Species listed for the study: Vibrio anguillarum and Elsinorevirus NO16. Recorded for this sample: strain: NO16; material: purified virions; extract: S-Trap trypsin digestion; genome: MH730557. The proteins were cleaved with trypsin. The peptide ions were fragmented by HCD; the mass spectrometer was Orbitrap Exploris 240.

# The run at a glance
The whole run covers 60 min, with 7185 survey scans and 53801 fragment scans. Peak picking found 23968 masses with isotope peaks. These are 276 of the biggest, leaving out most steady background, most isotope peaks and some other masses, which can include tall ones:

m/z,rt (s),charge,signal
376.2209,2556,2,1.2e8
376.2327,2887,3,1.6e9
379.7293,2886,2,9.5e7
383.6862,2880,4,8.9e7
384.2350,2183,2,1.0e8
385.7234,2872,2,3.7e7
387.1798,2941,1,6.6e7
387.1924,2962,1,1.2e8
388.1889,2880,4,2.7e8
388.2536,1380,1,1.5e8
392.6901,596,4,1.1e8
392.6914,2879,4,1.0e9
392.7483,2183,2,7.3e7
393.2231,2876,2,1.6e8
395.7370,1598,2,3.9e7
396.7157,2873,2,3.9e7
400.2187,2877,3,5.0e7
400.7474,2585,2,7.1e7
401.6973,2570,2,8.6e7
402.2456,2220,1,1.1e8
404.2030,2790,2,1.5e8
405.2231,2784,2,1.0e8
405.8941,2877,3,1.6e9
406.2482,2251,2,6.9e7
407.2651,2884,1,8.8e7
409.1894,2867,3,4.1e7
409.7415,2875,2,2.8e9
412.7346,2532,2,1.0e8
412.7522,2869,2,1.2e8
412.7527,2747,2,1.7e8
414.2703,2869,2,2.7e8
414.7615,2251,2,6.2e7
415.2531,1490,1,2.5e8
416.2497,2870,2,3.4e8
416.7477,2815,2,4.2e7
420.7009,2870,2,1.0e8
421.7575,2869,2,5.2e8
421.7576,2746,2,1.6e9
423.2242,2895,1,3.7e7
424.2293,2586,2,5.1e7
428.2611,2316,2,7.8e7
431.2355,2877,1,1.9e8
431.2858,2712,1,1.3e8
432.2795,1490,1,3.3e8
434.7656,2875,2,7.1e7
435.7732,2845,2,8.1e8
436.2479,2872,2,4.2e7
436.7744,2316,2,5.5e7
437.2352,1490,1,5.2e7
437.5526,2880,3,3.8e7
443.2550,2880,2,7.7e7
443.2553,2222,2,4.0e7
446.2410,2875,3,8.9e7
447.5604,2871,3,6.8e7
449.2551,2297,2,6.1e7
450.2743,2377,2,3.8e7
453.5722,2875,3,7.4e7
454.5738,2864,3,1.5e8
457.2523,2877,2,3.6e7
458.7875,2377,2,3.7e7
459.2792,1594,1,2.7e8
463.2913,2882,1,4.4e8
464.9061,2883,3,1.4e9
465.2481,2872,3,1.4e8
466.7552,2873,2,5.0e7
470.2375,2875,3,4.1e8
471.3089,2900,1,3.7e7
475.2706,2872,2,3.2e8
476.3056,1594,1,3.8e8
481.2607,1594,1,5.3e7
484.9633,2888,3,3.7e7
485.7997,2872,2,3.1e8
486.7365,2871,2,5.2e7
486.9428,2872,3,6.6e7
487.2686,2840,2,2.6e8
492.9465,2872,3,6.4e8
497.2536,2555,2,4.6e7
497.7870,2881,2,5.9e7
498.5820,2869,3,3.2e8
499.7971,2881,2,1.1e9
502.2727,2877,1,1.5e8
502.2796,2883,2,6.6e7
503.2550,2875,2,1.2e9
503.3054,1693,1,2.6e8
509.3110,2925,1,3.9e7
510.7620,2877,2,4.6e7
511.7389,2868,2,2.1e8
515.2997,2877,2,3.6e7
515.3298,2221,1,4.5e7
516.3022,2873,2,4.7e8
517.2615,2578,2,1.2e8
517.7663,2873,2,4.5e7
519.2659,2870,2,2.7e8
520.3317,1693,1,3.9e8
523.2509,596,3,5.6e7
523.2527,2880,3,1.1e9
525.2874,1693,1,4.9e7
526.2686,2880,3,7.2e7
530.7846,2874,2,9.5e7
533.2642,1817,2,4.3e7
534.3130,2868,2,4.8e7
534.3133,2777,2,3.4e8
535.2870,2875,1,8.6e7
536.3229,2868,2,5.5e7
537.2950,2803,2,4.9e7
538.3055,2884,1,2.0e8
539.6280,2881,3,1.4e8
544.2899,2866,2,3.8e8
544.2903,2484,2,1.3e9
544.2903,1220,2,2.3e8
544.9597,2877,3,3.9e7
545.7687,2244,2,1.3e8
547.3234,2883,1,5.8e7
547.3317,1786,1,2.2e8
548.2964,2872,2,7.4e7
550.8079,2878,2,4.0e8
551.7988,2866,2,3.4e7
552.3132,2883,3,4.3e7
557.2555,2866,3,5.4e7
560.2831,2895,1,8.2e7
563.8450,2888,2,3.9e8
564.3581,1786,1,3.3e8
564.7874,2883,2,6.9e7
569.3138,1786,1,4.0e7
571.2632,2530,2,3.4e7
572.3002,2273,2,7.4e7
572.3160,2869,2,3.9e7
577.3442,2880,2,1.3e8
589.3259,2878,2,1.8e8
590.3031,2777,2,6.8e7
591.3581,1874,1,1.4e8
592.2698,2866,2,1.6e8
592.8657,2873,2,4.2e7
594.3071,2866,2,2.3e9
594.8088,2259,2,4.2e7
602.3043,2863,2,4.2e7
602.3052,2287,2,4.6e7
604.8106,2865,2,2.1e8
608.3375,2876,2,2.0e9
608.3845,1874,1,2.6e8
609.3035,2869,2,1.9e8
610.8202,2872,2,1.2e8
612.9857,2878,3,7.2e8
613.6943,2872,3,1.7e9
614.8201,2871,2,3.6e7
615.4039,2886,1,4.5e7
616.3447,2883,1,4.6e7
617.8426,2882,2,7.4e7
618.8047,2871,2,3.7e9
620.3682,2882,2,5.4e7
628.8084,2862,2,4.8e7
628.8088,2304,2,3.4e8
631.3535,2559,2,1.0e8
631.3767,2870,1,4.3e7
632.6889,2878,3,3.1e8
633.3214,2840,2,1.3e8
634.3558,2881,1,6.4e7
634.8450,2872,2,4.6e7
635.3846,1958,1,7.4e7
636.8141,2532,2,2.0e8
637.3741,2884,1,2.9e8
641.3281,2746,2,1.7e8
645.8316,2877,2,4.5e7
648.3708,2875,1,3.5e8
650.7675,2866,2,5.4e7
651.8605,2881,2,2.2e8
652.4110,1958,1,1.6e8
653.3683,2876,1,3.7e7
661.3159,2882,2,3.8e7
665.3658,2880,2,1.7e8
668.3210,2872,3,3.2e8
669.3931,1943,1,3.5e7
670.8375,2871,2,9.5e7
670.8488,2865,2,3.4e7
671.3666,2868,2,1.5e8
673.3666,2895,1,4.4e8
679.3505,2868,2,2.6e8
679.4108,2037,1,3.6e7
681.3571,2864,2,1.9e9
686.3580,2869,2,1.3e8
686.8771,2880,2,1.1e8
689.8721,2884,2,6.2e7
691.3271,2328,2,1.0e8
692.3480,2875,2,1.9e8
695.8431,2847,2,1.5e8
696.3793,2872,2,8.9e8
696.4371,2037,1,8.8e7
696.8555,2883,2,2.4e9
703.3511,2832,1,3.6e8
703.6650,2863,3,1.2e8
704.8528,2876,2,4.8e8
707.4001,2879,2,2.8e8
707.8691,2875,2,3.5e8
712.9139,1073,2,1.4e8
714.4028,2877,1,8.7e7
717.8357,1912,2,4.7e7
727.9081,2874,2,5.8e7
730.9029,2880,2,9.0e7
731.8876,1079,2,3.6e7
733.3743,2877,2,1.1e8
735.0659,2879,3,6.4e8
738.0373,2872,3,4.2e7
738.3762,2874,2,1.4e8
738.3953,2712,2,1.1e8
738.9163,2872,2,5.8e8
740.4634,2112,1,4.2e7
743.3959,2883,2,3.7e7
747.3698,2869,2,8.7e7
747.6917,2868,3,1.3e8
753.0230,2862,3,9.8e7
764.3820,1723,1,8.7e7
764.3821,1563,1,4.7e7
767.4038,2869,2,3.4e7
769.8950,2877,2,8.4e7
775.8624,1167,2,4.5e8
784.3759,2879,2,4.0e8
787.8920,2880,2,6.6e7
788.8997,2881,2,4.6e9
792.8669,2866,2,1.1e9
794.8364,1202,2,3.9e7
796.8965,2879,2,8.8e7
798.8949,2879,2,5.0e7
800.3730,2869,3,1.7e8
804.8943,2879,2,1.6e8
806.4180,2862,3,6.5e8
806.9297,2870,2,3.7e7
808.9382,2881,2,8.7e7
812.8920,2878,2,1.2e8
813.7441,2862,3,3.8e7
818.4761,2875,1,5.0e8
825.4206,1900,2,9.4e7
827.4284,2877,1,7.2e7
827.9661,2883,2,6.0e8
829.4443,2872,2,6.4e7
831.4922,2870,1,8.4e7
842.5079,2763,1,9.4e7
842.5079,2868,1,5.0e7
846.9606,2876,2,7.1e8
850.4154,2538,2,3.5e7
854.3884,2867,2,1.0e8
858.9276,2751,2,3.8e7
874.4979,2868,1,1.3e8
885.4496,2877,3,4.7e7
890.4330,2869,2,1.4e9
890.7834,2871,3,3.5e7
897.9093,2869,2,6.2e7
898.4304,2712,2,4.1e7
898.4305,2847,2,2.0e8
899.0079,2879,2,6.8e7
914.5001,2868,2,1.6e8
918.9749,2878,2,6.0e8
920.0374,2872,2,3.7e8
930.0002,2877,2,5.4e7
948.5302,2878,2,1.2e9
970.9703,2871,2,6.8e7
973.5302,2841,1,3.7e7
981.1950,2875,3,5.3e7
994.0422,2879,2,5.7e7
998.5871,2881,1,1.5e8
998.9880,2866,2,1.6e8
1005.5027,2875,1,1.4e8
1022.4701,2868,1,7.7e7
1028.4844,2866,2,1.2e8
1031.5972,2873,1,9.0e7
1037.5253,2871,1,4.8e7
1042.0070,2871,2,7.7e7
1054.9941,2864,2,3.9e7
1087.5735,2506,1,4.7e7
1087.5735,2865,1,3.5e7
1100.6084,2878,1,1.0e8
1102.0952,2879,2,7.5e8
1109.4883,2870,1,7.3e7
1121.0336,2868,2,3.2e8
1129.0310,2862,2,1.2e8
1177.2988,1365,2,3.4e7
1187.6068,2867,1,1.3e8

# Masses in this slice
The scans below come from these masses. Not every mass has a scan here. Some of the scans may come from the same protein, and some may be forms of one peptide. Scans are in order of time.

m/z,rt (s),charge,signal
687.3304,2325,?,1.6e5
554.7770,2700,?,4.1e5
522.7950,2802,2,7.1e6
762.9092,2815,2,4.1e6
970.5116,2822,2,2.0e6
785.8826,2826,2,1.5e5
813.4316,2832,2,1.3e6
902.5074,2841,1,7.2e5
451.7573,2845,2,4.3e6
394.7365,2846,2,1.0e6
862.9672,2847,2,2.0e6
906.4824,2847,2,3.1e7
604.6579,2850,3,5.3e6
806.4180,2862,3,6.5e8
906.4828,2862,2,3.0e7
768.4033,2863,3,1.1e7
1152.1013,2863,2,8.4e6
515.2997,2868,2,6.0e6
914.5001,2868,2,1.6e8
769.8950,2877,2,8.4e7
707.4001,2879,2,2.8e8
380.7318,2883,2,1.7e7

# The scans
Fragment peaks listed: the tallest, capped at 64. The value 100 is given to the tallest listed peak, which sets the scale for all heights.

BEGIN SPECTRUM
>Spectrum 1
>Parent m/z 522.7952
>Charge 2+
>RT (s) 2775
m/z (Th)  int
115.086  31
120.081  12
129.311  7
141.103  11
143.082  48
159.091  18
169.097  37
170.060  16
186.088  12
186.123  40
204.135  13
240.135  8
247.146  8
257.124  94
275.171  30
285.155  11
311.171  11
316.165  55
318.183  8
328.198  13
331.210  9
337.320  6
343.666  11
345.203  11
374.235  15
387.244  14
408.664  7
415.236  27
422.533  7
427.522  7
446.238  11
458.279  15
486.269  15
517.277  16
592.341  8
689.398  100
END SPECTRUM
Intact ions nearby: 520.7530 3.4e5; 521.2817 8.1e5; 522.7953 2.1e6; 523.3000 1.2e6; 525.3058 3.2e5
Peak identities: 689.398 (y7); 257.124 (b3); 316.165 (internal-PAF); 143.082 (b2); 186.123 (y2-H2O); 169.097 (internal-PA); 115.086 (a2); 275.171 (y3); 415.236 (internal-VPAF); 486.269 (internal-PAFVA); 204.135 (y2); 186.088 (internal-AN); 120.081 (imm F); 141.103 (internal-PA-CO); 311.171 (internal-NVP); 285.155 (internal-ANV); 345.203 (y7(2+)); 247.146 (internal-FV); 318.183 (internal-AFV); 592.341 (y6)
What it could be: {"AANVPAFVAGK": "99%"}

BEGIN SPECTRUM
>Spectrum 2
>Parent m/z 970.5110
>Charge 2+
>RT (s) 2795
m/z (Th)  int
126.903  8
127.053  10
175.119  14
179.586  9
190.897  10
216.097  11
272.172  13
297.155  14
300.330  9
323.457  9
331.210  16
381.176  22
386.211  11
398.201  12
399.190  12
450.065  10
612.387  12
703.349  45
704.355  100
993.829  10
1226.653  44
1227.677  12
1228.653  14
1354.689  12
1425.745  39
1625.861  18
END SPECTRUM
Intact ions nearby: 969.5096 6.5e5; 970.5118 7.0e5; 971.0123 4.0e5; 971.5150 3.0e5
Peak identities: 1226.653 (y12); 1425.745 (y14); 1625.861 (y16); 175.119 (y1); 297.155 (b3-H2O); 272.172 (y2); 399.190 (b4-NH3); 1354.689 (y13); 398.201 (b4-H2O); 612.387 (y5); 386.211 (y3); 216.097 (b2)
What it could be: {"QSVTVAQGGGSENLLINPR": "99%"}

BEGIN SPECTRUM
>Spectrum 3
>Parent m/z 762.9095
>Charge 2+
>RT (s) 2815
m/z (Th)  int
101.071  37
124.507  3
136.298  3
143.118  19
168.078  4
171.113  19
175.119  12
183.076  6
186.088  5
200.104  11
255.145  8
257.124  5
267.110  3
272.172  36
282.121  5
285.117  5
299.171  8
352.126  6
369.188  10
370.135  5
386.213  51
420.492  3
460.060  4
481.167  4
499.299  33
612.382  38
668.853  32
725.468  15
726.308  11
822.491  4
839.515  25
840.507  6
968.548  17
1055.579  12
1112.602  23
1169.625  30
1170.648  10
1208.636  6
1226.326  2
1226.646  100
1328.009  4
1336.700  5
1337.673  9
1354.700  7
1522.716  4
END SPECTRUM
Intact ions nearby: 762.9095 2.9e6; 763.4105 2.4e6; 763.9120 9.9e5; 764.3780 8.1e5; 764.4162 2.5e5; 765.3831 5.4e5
Relative to scan 2, this peptide measures about 415.20 Da lighter. Recurring here: that scan's y1, y2, y3, y5, y12 and y13.
Peak identities: 1226.646 (y12); 386.213 (y3); 612.382 (y5); 101.071 (imm Q); 272.172 (y2); 499.299 (y4); 668.853 (y13-H2O(2+)); 1169.625 (y11); 839.515 (y7); 1112.602 (y10); 143.118 (a2); 171.113 (b2); 968.548 (y8); 725.468 (y6); 1055.579 (y9); 175.119 (y1); 200.104 (internal-AQ); 369.188 (y3-NH3); 1337.673 (y13-NH3); 255.145 (y2-NH3); 299.171 (b3); 1354.700 (y13); 1208.636 (y12-H2O); 1336.700 (y13-H2O); 257.124 (internal-AQG); 186.088 (internal-QG); 822.491 (y7-NH3)
What it could be: {"VAQGGGSENLLINPR": "99%"}

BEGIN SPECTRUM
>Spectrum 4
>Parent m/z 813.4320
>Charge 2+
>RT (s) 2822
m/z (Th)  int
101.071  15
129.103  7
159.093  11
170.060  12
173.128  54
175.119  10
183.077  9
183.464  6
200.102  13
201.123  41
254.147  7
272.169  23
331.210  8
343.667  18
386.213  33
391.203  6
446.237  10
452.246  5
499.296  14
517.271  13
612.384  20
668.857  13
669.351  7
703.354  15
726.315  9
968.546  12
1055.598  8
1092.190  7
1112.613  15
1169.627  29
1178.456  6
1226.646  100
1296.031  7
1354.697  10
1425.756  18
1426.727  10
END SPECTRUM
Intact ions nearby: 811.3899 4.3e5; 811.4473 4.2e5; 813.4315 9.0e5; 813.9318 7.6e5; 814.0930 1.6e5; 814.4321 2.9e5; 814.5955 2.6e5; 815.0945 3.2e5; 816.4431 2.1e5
Relative to scan 3, the neutral mass is about 101.05 Da heavier. Recurring here: that scan's y3, y4, y5, y8, y9, y10, y11 and y12.
Peak identities: 1226.646 (y12); 173.128 (a2); 201.123 (b2); 386.213 (y3); 1169.627 (y11); 272.169 (y2); 612.384 (y5); 1425.756 (y14); 101.071 (imm Q); 1112.613 (y10); 499.296 (y4); 668.857 (y13-H2O(2+)); 200.102 (internal-AQ); 968.546 (y8); 1354.697 (b14); 175.119 (y1); 1055.598 (y9); 254.147 (b3-H2O); 669.351 (y13-NH3(2+))
What it could be: {"TVAQGGGSENLLINPR": "99%"}

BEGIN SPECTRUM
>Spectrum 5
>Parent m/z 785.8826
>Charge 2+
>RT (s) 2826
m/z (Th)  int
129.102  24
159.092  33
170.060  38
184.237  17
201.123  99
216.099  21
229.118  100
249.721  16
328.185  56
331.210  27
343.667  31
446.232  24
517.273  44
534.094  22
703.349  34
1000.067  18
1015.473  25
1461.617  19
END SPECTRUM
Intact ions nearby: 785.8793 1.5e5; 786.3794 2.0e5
Peak identities: no ion series assigned
What it could be: no confident match

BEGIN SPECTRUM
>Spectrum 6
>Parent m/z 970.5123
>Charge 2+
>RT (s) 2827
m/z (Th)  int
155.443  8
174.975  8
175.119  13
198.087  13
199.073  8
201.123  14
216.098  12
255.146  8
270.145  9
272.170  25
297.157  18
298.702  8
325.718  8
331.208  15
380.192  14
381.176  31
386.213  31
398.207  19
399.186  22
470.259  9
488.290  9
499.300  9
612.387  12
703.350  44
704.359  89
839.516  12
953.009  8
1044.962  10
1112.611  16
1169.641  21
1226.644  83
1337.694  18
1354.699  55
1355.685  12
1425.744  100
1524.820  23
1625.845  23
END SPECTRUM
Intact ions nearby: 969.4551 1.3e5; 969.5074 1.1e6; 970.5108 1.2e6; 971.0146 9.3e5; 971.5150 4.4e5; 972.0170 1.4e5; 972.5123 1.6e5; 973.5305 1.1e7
Same precursor as scan 2. Recurring here: scan 2's y1, y2, y3, y5, y12, y13, y14 and y16.
Peak identities: 1425.744 (y14); 704.359 (y14-H2O(2+)); 1226.644 (y12); 1354.699 (y13); 386.213 (y3); 272.170 (y2); 1625.845 (y16); 1524.820 (y15); 399.186 (b4-NH3); 1169.641 (y11); 398.207 (b4-H2O); 1337.694 (y13-NH3); 297.157 (b3-H2O); 1112.611 (y10); 201.123 (internal-VT); 198.087 (b2-H2O); 175.119 (y1); 839.516 (y7); 612.387 (y5); 216.098 (b2); 499.300 (y4); 470.259 (internal-ENLL); 199.073 (b2-NH3); 255.146 (y2-NH3)
What it could be: {"QSVTVAQGGGSENLLINPR": "99%"}

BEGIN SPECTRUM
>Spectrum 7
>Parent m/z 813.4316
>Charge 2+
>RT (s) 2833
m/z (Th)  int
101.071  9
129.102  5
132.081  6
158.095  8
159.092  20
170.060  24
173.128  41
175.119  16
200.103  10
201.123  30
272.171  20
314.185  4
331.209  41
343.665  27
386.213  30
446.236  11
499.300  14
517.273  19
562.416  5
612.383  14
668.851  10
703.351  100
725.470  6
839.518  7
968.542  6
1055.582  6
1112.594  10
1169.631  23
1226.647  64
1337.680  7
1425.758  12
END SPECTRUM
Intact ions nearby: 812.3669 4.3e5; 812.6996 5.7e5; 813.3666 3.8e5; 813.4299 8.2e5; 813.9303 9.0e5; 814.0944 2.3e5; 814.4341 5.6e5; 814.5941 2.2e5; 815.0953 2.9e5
Same precursor as scan 4 and at about the same time. Shared peaks include that scan's y4, y5, y8, y9, y10, y11, y12 and y14.
Peak identities: 1226.647 (y12); 173.128 (a2); 201.123 (b2); 386.213 (y3); 1169.631 (y11); 272.171 (y2); 175.119 (y1); 612.383 (y5); 499.300 (y4); 1425.758 (y14); 1112.594 (y10); 668.851 (y13-H2O(2+)); 200.103 (internal-AQ); 101.071 (imm Q); 158.095 (y1-NH3); 839.518 (y7); 1337.680 (b14-NH3); 725.470 (y6); 968.542 (y8); 1055.582 (y9)
What it could be: {"TVAQGGGSENLLINPR": "99%"}

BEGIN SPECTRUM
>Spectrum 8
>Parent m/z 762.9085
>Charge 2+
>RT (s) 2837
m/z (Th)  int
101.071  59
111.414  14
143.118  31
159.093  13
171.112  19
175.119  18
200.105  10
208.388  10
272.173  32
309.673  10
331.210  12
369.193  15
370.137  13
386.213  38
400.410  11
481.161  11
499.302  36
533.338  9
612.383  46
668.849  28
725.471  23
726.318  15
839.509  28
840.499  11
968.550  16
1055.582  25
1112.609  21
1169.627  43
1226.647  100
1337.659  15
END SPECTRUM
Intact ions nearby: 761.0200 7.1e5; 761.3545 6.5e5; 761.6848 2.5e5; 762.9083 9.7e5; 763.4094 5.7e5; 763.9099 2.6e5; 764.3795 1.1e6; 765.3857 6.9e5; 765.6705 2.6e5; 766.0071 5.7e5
Same precursor as scan 3 and at about the same time. The peaks in common include scan 3's y5, y6, y7, y8, y9, y10, y11 and y12.
Peak identities: 1226.647 (y12); 101.071 (imm Q); 612.383 (y5); 1169.627 (y11); 386.213 (y3); 499.302 (y4); 272.173 (y2); 143.118 (a2); 839.509 (y7); 668.849 (y13-H2O(2+)); 1055.582 (y9); 725.471 (y6); 1112.609 (y10); 171.112 (b2); 175.119 (y1); 968.550 (y8); 369.193 (y3-NH3); 200.105 (internal-AQ)
What it could be: {"VAQGGGSENLLINPR": "99%"}

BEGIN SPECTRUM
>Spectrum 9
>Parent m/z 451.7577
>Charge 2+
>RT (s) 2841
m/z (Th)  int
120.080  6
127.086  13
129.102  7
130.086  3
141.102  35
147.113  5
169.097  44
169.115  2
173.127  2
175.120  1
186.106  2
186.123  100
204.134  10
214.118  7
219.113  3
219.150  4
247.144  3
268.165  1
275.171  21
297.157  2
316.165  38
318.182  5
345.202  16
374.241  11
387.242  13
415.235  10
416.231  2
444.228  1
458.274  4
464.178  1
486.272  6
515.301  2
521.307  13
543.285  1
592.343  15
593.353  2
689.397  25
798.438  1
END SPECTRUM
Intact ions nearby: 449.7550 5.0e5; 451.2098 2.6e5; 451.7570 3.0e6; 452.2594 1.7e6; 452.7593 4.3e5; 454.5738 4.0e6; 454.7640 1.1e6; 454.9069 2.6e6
Relative to scan 1, the neutral mass is about 142.08 Da lighter. Shared peaks include that scan's y2, y3, y6, y7 and y7(2+).
Peak identities: 186.123 (a2); 169.097 (internal-PA); 316.165 (internal-PAF); 141.102 (internal-PA-CO); 689.397 (y7); 275.171 (y3); 345.202 (y7(2+)); 592.343 (y6); 521.307 (y5); 374.241 (y4); 415.235 (internal-VPAF); 204.134 (y2); 214.118 (b2); 129.102 (y1-H2O); 486.272 (internal-PAFVA); 120.080 (imm F); 318.182 (internal-AFV); 147.113 (y1); 219.150 (internal-FV-CO); 247.144 (internal-FV); 219.113 (internal-AF); 130.086 (y1-NH3); 268.165 (internal-VPA)
What it could be: {"NVPAFVAGK": "99%"}

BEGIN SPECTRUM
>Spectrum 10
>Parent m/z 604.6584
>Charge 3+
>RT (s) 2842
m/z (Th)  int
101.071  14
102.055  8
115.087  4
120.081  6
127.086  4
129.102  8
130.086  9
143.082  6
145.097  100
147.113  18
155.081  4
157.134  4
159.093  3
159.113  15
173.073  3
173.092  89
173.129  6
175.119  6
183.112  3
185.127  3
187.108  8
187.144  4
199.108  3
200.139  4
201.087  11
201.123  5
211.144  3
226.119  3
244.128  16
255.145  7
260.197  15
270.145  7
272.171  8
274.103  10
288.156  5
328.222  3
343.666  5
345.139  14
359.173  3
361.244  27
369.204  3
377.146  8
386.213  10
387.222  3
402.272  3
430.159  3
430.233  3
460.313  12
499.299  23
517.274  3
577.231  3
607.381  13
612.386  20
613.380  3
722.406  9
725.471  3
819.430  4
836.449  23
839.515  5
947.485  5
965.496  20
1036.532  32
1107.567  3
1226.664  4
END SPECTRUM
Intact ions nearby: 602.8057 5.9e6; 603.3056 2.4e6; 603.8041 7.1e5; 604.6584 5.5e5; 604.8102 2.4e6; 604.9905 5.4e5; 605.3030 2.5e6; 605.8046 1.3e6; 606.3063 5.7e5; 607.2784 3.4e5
Compared with scan 2, this peptide measures about 128.05 Da lighter. Shared peaks include scan 2's y1, y2, y3, y5 and y12.
Peak identities: 499.299 (y4); 612.386 (y5); 159.113 (a2); 101.071 (imm Q); 386.213 (y3); 187.108 (b2); 272.171 (y2); 102.055 (imm E); 255.145 (y2-NH3); 270.145 (b3-H2O); 175.119 (y1); 288.156 (b3); 839.515 (y7); 1226.664 (y12); 725.471 (y6); 387.222 (b4)
What it could be: {"SVTVAQGGGSENLLINPR": "99%"}

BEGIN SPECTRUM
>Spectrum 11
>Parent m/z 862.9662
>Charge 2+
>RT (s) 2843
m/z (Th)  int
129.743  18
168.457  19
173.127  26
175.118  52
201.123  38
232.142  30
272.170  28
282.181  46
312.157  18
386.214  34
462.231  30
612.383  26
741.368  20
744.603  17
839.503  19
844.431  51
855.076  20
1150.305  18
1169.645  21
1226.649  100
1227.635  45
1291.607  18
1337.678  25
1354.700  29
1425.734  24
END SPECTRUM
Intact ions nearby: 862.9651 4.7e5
Compared with scan 10, the neutral mass is about 87.04 Da lighter. Recurring here: scan 10's y1, y2, y3, y5 and y7. Moved by the same mass: scan 10's b3 to 201.123 (b2 here).
Peak identities: 1226.649 (b13); 175.118 (y1); 282.181 (b3-H2O); 201.123 (b2); 386.214 (y3); 1354.700 (y13); 272.170 (y2); 173.127 (a2); 612.383 (y5); 1337.678 (y13-NH3); 1425.734 (y14); 1169.645 (y11); 839.503 (y7)
What it could be: {"VTVAQGGGSENLLINPR": "99%"}

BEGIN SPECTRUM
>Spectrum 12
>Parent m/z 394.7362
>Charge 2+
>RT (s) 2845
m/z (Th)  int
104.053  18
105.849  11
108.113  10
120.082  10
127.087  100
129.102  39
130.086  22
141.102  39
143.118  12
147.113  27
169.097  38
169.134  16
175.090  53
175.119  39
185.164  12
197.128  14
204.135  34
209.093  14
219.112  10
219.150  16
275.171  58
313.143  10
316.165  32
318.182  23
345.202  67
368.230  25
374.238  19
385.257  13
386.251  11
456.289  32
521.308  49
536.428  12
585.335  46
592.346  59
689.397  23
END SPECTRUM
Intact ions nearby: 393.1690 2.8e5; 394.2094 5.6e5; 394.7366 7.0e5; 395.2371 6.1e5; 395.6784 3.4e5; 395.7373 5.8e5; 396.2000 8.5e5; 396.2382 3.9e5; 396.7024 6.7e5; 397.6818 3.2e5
Compared with scan 9, this peptide measures about 114.04 Da lighter. The two peak together, so the shorter may have broken off the longer in the ion source. The peaks in common include that scan's y1, y2, y3, y4, y5, y6, y7 and y7(2+).
Peak identities: 345.202 (y7(2+)); 592.346 (y6); 275.171 (y3); 521.308 (y5); 585.335 (b6); 141.102 (internal-PA-CO); 129.102 (y1-H2O); 169.097 (internal-PA); 204.135 (y2); 316.165 (internal-PAF); 147.113 (y1); 318.182 (internal-AFV); 689.397 (y7); 130.086 (y1-NH3); 374.238 (y4); 169.134 (a2); 197.128 (b2); 219.112 (internal-AF); 120.082 (imm F)
What it could be: {"VPAFVAGK": "99%"}

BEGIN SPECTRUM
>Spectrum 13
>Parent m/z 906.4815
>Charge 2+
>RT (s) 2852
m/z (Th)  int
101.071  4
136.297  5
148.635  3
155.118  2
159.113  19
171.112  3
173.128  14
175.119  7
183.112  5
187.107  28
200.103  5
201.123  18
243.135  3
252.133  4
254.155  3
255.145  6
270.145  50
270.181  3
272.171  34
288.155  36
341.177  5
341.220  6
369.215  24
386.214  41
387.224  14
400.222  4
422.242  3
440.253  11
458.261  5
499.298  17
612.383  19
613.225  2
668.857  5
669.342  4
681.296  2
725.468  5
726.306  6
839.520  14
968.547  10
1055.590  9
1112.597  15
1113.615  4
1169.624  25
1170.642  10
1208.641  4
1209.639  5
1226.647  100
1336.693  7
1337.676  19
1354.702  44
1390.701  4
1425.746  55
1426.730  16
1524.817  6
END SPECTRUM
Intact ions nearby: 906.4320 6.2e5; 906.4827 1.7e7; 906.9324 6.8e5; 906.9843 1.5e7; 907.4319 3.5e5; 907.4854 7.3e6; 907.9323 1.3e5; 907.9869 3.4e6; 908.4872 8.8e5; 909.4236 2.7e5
Same neutral mass as scan 10, in a different charge state and at about the same time. Recurring here: that scan's b4, y1, y2, y3, y4, y5, y6 and y12.
Peak identities: 1226.647 (y12); 1425.746 (y14); 270.145 (b3-H2O); 1354.702 (y13); 386.214 (y3); 288.155 (b3); 272.171 (y2); 187.107 (b2); 1169.624 (y11); 369.215 (b4-H2O); 1337.676 (y13-NH3); 159.113 (a2); 612.383 (y5); 201.123 (internal-VT); 499.298 (y4); 1112.597 (y10); 387.224 (b4); 173.128 (internal-VT-CO); 440.253 (b5-H2O); 968.547 (y8); 1055.590 (y9); 1336.693 (y13-H2O); 175.119 (y1); 341.220 (internal-NLL); 1524.817 (y15); 255.145 (y2-NH3); 458.261 (b5); 668.857 (y13-H2O(2+)); 725.468 (y6); 200.103 (internal-AQ); 183.112 (internal-VT-H2O); 1209.639 (y12-H2O M+1); 1208.641 (y12-H2O); 101.071 (imm Q); 669.342 (y13-NH3(2+)); 171.112 (internal-VA)
What it could be: {"SVTVAQGGGSENLLINPR": "99%"}

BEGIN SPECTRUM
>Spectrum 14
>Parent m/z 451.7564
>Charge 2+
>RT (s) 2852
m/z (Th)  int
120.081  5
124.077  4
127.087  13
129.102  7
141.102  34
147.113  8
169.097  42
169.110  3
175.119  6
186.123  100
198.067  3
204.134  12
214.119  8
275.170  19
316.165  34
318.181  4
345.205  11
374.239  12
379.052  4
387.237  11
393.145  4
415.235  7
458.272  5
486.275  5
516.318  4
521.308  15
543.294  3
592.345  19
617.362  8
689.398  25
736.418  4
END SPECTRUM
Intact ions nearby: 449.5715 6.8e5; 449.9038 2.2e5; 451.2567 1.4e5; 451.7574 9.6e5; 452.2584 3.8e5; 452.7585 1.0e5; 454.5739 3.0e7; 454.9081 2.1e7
Same precursor as scan 9 and at about the same time. Recurring here: that scan's y1, y2, y3, y4, y5, y6, y7 and y7(2+).
Peak identities: 186.123 (a2); 169.097 (internal-PA); 141.102 (internal-PA-CO); 316.165 (internal-PAF); 689.398 (y7); 275.170 (y3); 592.345 (y6); 521.308 (y5); 374.239 (y4); 204.134 (y2); 345.205 (y7(2+)); 147.113 (y1); 214.119 (b2); 415.235 (internal-VPAF); 129.102 (y1-H2O); 120.081 (imm F); 318.181 (internal-AFV); 543.294 (internal-PAFVAG)
What it could be: {"NVPAFVAGK": "99%"}

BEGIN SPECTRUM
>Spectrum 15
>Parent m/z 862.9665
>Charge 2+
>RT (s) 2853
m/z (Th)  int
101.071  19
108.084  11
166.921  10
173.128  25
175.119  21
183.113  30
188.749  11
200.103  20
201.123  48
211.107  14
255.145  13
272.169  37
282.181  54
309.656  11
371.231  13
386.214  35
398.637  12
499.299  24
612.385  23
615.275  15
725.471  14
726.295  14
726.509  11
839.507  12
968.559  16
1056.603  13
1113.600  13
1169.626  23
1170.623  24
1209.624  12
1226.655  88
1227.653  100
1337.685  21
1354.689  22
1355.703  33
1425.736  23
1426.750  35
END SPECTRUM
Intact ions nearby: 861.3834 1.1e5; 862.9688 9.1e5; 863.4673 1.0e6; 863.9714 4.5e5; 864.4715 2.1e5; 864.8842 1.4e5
Same precursor as scan 11 and at about the same time. Recurring here: that scan's y1, y2, y3, y5, y7, y11, y13 and y14.
Peak identities: 1227.653 (b13 M+1); 1226.655 (b13); 282.181 (b3-H2O); 201.123 (b2); 272.169 (y2); 1426.750 (y14 M+1); 386.214 (y3); 1355.703 (y13 M+1); 183.113 (b2-H2O); 173.128 (a2); 1170.623 (y11 M+1); 499.299 (y4); 1169.626 (y11); 612.385 (y5); 1425.736 (y14); 1354.689 (y13); 1337.685 (y13-NH3); 175.119 (y1); 200.103 (internal-AQ); 101.071 (imm Q); 968.559 (y8); 725.471 (y6); 255.145 (y2-NH3); 371.231 (b4); 839.507 (y7); 1209.624 (b13-NH3)
What it could be: {"VTVAQGGGSENLLINPR": "99%"}

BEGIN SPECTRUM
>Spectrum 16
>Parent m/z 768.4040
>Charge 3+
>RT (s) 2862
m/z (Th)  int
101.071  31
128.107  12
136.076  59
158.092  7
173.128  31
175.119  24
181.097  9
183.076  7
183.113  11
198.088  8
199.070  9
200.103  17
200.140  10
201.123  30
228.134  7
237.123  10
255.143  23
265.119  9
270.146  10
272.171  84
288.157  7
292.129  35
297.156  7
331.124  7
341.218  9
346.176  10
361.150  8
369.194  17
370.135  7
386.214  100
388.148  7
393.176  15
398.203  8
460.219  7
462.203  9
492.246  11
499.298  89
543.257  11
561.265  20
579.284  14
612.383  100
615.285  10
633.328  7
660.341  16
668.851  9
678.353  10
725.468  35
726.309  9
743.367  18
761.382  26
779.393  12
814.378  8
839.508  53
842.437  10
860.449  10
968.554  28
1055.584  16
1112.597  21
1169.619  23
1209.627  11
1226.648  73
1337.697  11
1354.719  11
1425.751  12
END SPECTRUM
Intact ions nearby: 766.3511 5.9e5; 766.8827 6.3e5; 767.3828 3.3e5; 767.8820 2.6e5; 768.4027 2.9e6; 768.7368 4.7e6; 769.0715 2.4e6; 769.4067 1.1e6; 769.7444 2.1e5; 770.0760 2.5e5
Relative to scan 6, the neutral mass is about 363.18 Da heavier. Shared peaks include that scan's y4, y5, y7, y10, y11, y12, y13 and y14.
Peak identities: 612.383 (y5); 386.214 (y3); 499.298 (y4); 272.171 (y2); 1226.648 (y12); 136.076 (imm Y); 839.508 (y7); 725.468 (y6); 292.129 (internal-YQ); 101.071 (imm Q); 173.128 (a2); 201.123 (b2); 968.554 (y8); 761.382 (b7-H2O); 175.119 (y1); 255.143 (y2-NH3); 1169.619 (y11); 1112.597 (y10); 561.265 (b5-H2O); 200.103 (internal-AQ); 660.341 (b6-H2O); 1055.584 (y9); 393.176 (internal-TYQ); 1425.751 (y14); 779.393 (b7); 1354.719 (y13); 183.113 (b2-H2O); 1209.627 (y12-NH3); 492.246 (b4); 270.146 (internal-SVT-H2O); 237.123 (internal-TY-CO); 860.449 (b8-H2O); 346.176 (b3-H2O); 200.140 (internal-NL-CO); 265.119 (internal-TY); 341.218 (internal-NLL); 668.851 (y13-H2O(2+)); 228.134 (internal-NL); 388.148 (internal-GSEN); 158.092 (y1-NH3); 331.124 (internal-SEN); 288.157 (internal-SVT)
What it could be: {"VTYQSVTVAQGGGSENLLINPR": "99%"}

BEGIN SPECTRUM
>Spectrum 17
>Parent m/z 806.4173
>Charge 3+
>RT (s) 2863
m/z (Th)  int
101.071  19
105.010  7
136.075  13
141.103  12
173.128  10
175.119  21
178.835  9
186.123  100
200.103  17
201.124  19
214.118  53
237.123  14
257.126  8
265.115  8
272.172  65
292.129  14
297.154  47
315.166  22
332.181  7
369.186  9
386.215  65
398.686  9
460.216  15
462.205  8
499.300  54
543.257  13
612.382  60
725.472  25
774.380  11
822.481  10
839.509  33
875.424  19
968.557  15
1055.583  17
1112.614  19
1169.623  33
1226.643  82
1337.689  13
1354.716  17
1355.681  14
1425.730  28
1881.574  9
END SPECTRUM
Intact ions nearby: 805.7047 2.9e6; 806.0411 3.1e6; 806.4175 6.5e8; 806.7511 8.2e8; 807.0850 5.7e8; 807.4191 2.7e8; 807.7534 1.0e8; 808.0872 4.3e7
Relative to scan 16, the neutral mass is about 114.04 Da heavier. The two peak together, so the shorter may have broken off the longer in the ion source. The peaks in common include scan 16's y7, y8, y9, y10, y11, y12, y13 and y14. Moved by the same mass: scan 16's b2 to 315.166 (b3 here).
Peak identities: 186.123 (a2); 1226.643 (y12); 272.172 (y2); 386.215 (y3); 612.382 (y5); 499.300 (y4); 214.118 (b2); 297.154 (b3-H2O); 1169.623 (y11); 839.509 (y7); 1425.730 (y14); 725.472 (y6); 315.166 (b3); 175.119 (y1); 875.424 (b8-H2O); 101.071 (imm Q); 1112.614 (y10); 201.124 (internal-VT); 1354.716 (y13); 200.103 (internal-AQ); 1055.583 (y9); 968.557 (y8); 460.216 (b4-H2O); 292.129 (internal-YQ); 1337.689 (y13-NH3); 136.075 (imm Y); 774.380 (b7-H2O); 173.128 (internal-VT-CO); 822.481 (y7-NH3); 369.186 (y3-NH3); 257.126 (internal-AQG)
What it could be: {"NVTYQSVTVAQGGGSENLLINPR": "99%"}

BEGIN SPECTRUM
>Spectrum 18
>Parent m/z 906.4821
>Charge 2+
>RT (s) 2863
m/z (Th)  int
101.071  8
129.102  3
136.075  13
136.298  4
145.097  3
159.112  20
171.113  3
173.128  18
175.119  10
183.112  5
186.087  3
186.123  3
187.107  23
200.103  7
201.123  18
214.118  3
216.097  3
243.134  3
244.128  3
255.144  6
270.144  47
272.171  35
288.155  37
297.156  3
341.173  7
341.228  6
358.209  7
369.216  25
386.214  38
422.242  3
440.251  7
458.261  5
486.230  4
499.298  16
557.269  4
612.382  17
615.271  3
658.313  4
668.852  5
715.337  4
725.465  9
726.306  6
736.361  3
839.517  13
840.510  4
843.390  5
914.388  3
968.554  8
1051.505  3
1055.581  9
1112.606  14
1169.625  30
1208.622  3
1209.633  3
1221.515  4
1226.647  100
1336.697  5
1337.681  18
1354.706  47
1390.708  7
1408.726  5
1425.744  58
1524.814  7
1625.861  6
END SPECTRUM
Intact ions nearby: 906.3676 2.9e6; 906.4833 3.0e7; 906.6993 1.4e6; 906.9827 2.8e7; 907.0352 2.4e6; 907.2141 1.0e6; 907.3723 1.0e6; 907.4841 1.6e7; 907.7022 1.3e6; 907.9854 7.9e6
Same precursor as scan 13 and at about the same time. Shared peaks include that scan's y8, y9, y10, y11, y12, y13, y14 and y15.
Peak identities: 1226.647 (y12); 1425.744 (y14); 270.144 (b3-H2O); 1354.706 (y13); 386.214 (y3); 288.155 (b3); 272.171 (y2); 1169.625 (y11); 369.216 (b4-H2O); 187.107 (b2); 159.112 (a2); 201.123 (internal-VT); 1337.681 (y13-NH3); 173.128 (internal-VT-CO); 612.382 (y5); 499.298 (y4); 1112.606 (y10); 175.119 (y1); 1055.581 (y9); 725.465 (y6); 101.071 (imm Q); 968.554 (y8); 440.251 (b5-H2O); 1524.814 (y15); 200.103 (internal-AQ); 255.144 (y2-NH3); 1625.861 (y16); 668.852 (y13-H2O(2+)); 1336.697 (y13-H2O); 458.261 (b5); 183.112 (internal-VT-H2O); 186.087 (internal-QG); 171.113 (internal-VA)
What it could be: {"SVTVAQGGGSENLLINPR": "99%"}

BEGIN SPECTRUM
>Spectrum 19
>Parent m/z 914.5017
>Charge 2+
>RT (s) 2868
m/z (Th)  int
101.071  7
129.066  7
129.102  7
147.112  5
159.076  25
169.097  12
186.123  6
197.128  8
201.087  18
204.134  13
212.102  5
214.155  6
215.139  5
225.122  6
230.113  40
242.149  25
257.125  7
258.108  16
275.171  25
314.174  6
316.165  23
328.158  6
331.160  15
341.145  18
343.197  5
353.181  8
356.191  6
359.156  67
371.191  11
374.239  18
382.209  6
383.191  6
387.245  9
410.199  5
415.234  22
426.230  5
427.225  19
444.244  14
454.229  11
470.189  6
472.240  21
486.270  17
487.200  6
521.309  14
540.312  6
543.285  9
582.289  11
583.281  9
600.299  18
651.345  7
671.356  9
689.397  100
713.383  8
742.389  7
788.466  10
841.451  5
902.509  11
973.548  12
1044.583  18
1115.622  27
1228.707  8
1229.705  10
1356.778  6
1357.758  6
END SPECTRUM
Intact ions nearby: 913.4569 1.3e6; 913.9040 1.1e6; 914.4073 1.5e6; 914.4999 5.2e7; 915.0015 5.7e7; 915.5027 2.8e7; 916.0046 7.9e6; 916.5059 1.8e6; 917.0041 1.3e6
Against scan 1, the neutral mass is about 783.41 Da heavier. Recurring here: scan 1's y2, y3 and y7.
Peak identities: 689.397 (y7); 359.156 (b4); 230.113 (b3); 1115.622 (y12); 159.076 (b2); 275.171 (y3); 242.149 (internal-IQ); 316.165 (internal-PAF); 415.234 (internal-VPAF); 472.240 (b5); 374.239 (y4); 201.087 (internal-AE); 600.299 (b6); 1044.583 (y11); 341.145 (b4-H2O); 486.270 (internal-PAFVA); 258.108 (internal-GAE); 331.160 (a4); 444.244 (a5); 521.309 (y5); 204.134 (y2); 973.548 (y10); 169.097 (internal-PA); 454.229 (b5-H2O); 582.289 (b6-H2O); 371.191 (internal-EIQ); 902.509 (y9); 1229.705 (y13 M+1); 788.466 (y8); 197.128 (internal-VP); 713.383 (b7); 1228.707 (y13); 353.181 (internal-EIQ-H2O); 257.125 (internal-AAN); 101.071 (imm Q); 129.102 (y1-H2O); 129.066 (internal-GA); 314.174 (internal-AEI); 356.191 (internal-AANV); 382.209 (internal-ANVP); 214.155 (internal-IQ-CO); 186.123 (y2-H2O); 212.102 (b3-H2O); 147.112 (y1)
What it could be: {"TGAEIQIAAANVPAFVAGK": "99%"}

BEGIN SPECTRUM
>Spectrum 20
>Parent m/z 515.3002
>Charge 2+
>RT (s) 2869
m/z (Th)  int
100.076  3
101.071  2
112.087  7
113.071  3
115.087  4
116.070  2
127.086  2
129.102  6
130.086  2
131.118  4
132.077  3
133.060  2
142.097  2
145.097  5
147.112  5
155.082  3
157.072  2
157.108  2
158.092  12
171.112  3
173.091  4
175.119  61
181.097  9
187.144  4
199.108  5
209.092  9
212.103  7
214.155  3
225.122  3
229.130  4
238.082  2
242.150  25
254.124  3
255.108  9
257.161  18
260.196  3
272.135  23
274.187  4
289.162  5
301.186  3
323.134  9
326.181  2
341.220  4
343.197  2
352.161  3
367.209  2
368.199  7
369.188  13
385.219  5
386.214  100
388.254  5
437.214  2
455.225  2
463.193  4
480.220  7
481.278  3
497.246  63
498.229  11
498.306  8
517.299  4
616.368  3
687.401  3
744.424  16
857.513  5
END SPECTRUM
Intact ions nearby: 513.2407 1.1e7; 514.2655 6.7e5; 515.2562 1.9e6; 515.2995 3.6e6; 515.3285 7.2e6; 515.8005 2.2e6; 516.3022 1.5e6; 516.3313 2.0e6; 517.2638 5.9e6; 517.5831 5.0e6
Peak identities: 744.424 (y8); 129.102 (y1-H2O); 145.097 (a2); 857.513 (y9); 388.254 (y4); 147.112 (y1); 173.091 (b2); 517.299 (y5); 616.368 (y6); 687.401 (y7); 155.082 (b2-H2O); 260.196 (y2); 130.086 (y1-NH3); 343.197 (b4)
What it could be: {"ATLGAVEGALK": "90%"}

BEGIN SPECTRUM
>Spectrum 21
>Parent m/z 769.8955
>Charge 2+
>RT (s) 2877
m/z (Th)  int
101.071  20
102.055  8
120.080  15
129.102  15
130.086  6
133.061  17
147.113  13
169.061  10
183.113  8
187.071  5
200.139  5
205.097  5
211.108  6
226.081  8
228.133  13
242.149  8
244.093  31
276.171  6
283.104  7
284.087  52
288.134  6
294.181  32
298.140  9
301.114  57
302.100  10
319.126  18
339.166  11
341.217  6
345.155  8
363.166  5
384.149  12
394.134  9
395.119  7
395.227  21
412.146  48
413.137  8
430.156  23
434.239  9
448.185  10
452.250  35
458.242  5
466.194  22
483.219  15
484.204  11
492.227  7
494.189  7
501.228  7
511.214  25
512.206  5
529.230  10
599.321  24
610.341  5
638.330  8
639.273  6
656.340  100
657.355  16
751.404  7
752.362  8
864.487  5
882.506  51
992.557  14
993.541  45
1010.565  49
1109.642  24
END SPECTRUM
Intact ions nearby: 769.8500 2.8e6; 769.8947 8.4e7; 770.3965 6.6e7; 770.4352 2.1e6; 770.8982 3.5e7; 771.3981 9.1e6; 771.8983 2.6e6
Peak identities: 656.340 (y6); 301.114 (internal-GDQ); 284.087 (b3-H2O); 882.506 (y8); 1010.565 (y9); 412.146 (b4-H2O); 993.541 (y9-NH3); 452.250 (y4); 294.181 (y2); 244.093 (internal-DQ); 511.214 (b5-H2O); 1109.642 (y10); 599.321 (y5); 430.156 (b4); 395.227 (y3); 101.071 (imm Q); 120.080 (imm F); 129.102 (y1-H2O); 992.557 (y9-H2O); 147.113 (y1); 228.133 (internal-QV); 529.230 (b5); 302.100 (b3); 169.061 (b2-H2O); 434.239 (y4-H2O); 752.362 (b7-H2O); 638.330 (y6-H2O); 242.149 (internal-QL); 102.055 (a1); 501.228 (a5); 341.217 (internal-VQL); 276.171 (y2-H2O); 130.086 (y1-NH3); 639.273 (b6-H2O); 200.139 (internal-QV-CO); 205.097 (internal-GF); 363.166 (internal-GFGT); 187.071 (b2); 610.341 (y11-H2O(2+))
What it could be: {"EGDQVQLIGFGTFK": "99%"}

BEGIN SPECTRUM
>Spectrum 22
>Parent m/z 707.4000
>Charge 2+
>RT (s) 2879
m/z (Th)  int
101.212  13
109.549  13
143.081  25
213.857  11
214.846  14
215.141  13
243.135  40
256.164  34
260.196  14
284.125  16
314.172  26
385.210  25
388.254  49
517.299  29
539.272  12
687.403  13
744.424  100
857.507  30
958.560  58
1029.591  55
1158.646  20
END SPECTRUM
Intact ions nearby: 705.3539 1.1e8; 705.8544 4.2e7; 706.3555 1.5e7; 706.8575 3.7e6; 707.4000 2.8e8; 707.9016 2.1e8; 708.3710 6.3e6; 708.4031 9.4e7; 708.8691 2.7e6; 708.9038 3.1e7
Compared with scan 20, this peptide measures about 384.20 Da heavier. Shared peaks include that scan's y2, y4, y5, y7, y8 and y9.
Peak identities: 744.424 (y8); 958.560 (y10); 1029.591 (y11); 388.254 (y4); 243.135 (internal-LE); 256.164 (b3); 857.507 (y9); 517.299 (y5); 314.172 (internal-ALE); 385.210 (b4); 143.081 (b2); 1158.646 (y12); 260.196 (y2); 215.141 (internal-TL); 687.403 (y7)
What it could be: {"AALEATLGAVEGALK": "99%"}

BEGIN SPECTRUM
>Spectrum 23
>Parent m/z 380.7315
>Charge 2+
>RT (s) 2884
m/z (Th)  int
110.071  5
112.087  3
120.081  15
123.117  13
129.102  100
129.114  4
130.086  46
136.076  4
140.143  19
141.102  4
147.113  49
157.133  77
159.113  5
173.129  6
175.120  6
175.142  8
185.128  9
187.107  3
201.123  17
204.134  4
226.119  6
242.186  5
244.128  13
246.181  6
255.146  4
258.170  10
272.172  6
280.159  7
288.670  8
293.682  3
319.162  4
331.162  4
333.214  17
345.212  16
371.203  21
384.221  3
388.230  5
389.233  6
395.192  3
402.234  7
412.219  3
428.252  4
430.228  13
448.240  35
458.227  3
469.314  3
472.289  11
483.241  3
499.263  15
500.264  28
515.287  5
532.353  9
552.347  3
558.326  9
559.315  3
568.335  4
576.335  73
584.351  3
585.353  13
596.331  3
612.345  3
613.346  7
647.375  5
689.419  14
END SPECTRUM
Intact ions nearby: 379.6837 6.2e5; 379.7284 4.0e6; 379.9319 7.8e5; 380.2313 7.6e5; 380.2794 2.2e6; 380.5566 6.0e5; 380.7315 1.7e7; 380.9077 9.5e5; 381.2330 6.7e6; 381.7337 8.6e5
Peak identities: 129.102 (y1-H2O); 157.133 (a2); 576.335 (y5); 147.113 (y1); 130.086 (y1-NH3); 448.240 (y4); 333.214 (y3); 345.212 (y6(2+)); 689.419 (y6); 244.128 (internal-KD); 430.228 (y4-H2O); 185.128 (b2); 558.326 (y5-H2O); 288.670 (y5(2+)); 280.159 (y5-NH3(2+)); 246.181 (y2); 159.113 (internal-SV-CO); 515.287 (b5); 242.186 (internal-LK); 331.162 (internal-KDS); 428.252 (b4); 187.107 (internal-SV)
What it could be: {"ALKDSVK": "99%"}

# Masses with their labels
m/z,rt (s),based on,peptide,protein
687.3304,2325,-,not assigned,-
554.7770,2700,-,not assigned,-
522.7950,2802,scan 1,AANVPAFVAGK,hupA
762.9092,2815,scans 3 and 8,VAQGGGSENLLINPR,Uncharacterized protein (A0AAW4ALV7)
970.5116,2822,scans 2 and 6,QSVTVAQGGGSENLLINPR,Uncharacterized protein (A0AAW4ALV7)
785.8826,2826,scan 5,not assigned,-
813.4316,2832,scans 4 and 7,TVAQGGGSENLLINPR,Uncharacterized protein (A0AAW4ALV7)
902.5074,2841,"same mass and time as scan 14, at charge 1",NVPAFVAGK,hupA
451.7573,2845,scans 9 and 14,NVPAFVAGK,hupA
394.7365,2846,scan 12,VPAFVAGK,hupA
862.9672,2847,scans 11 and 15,VTVAQGGGSENLLINPR,Uncharacterized protein (A0AAW4ALV7)
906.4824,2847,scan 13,SVTVAQGGGSENLLINPR,Uncharacterized protein (A0AAW4ALV7)
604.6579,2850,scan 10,SVTVAQGGGSENLLINPR,Uncharacterized protein (A0AAW4ALV7)
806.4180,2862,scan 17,NVTYQSVTVAQGGGSENLLINPR,Uncharacterized protein (A0AAW4ALV7)
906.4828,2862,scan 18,SVTVAQGGGSENLLINPR,Uncharacterized protein (A0AAW4ALV7)
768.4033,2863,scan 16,VTYQSVTVAQGGGSENLLINPR,Uncharacterized protein (A0AAW4ALV7)
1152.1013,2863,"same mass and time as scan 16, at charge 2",VTYQSVTVAQGGGSENLLINPR,Uncharacterized protein (A0AAW4ALV7)
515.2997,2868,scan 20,ATLGAVEGALK,hupA
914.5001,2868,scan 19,TGAEIQIAAANVPAFVAGK,hupA
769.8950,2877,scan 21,EGDQVQLIGFGTFK,hupA
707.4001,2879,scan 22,AALEATLGAVEGALK,hupA
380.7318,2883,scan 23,ALKDSVK,hupA

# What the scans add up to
- Scans 1, 9, 12, 14, 19, 20, 21, 22 and 23: 8 peptides of DNA-binding protein HU-alpha (hupA, A0A191W6X7). These scans cover residues 23-51 and 65-90 of its 90 residues.
- Scans 2, 3, 4, 6, 7, 8, 10, 11, 13, 15, 16, 17 and 18: 7 peptides of Uncharacterized protein (EAY07_15825, A0AAW4ALV7). These scans cover residues 10-32 of its 235 residues.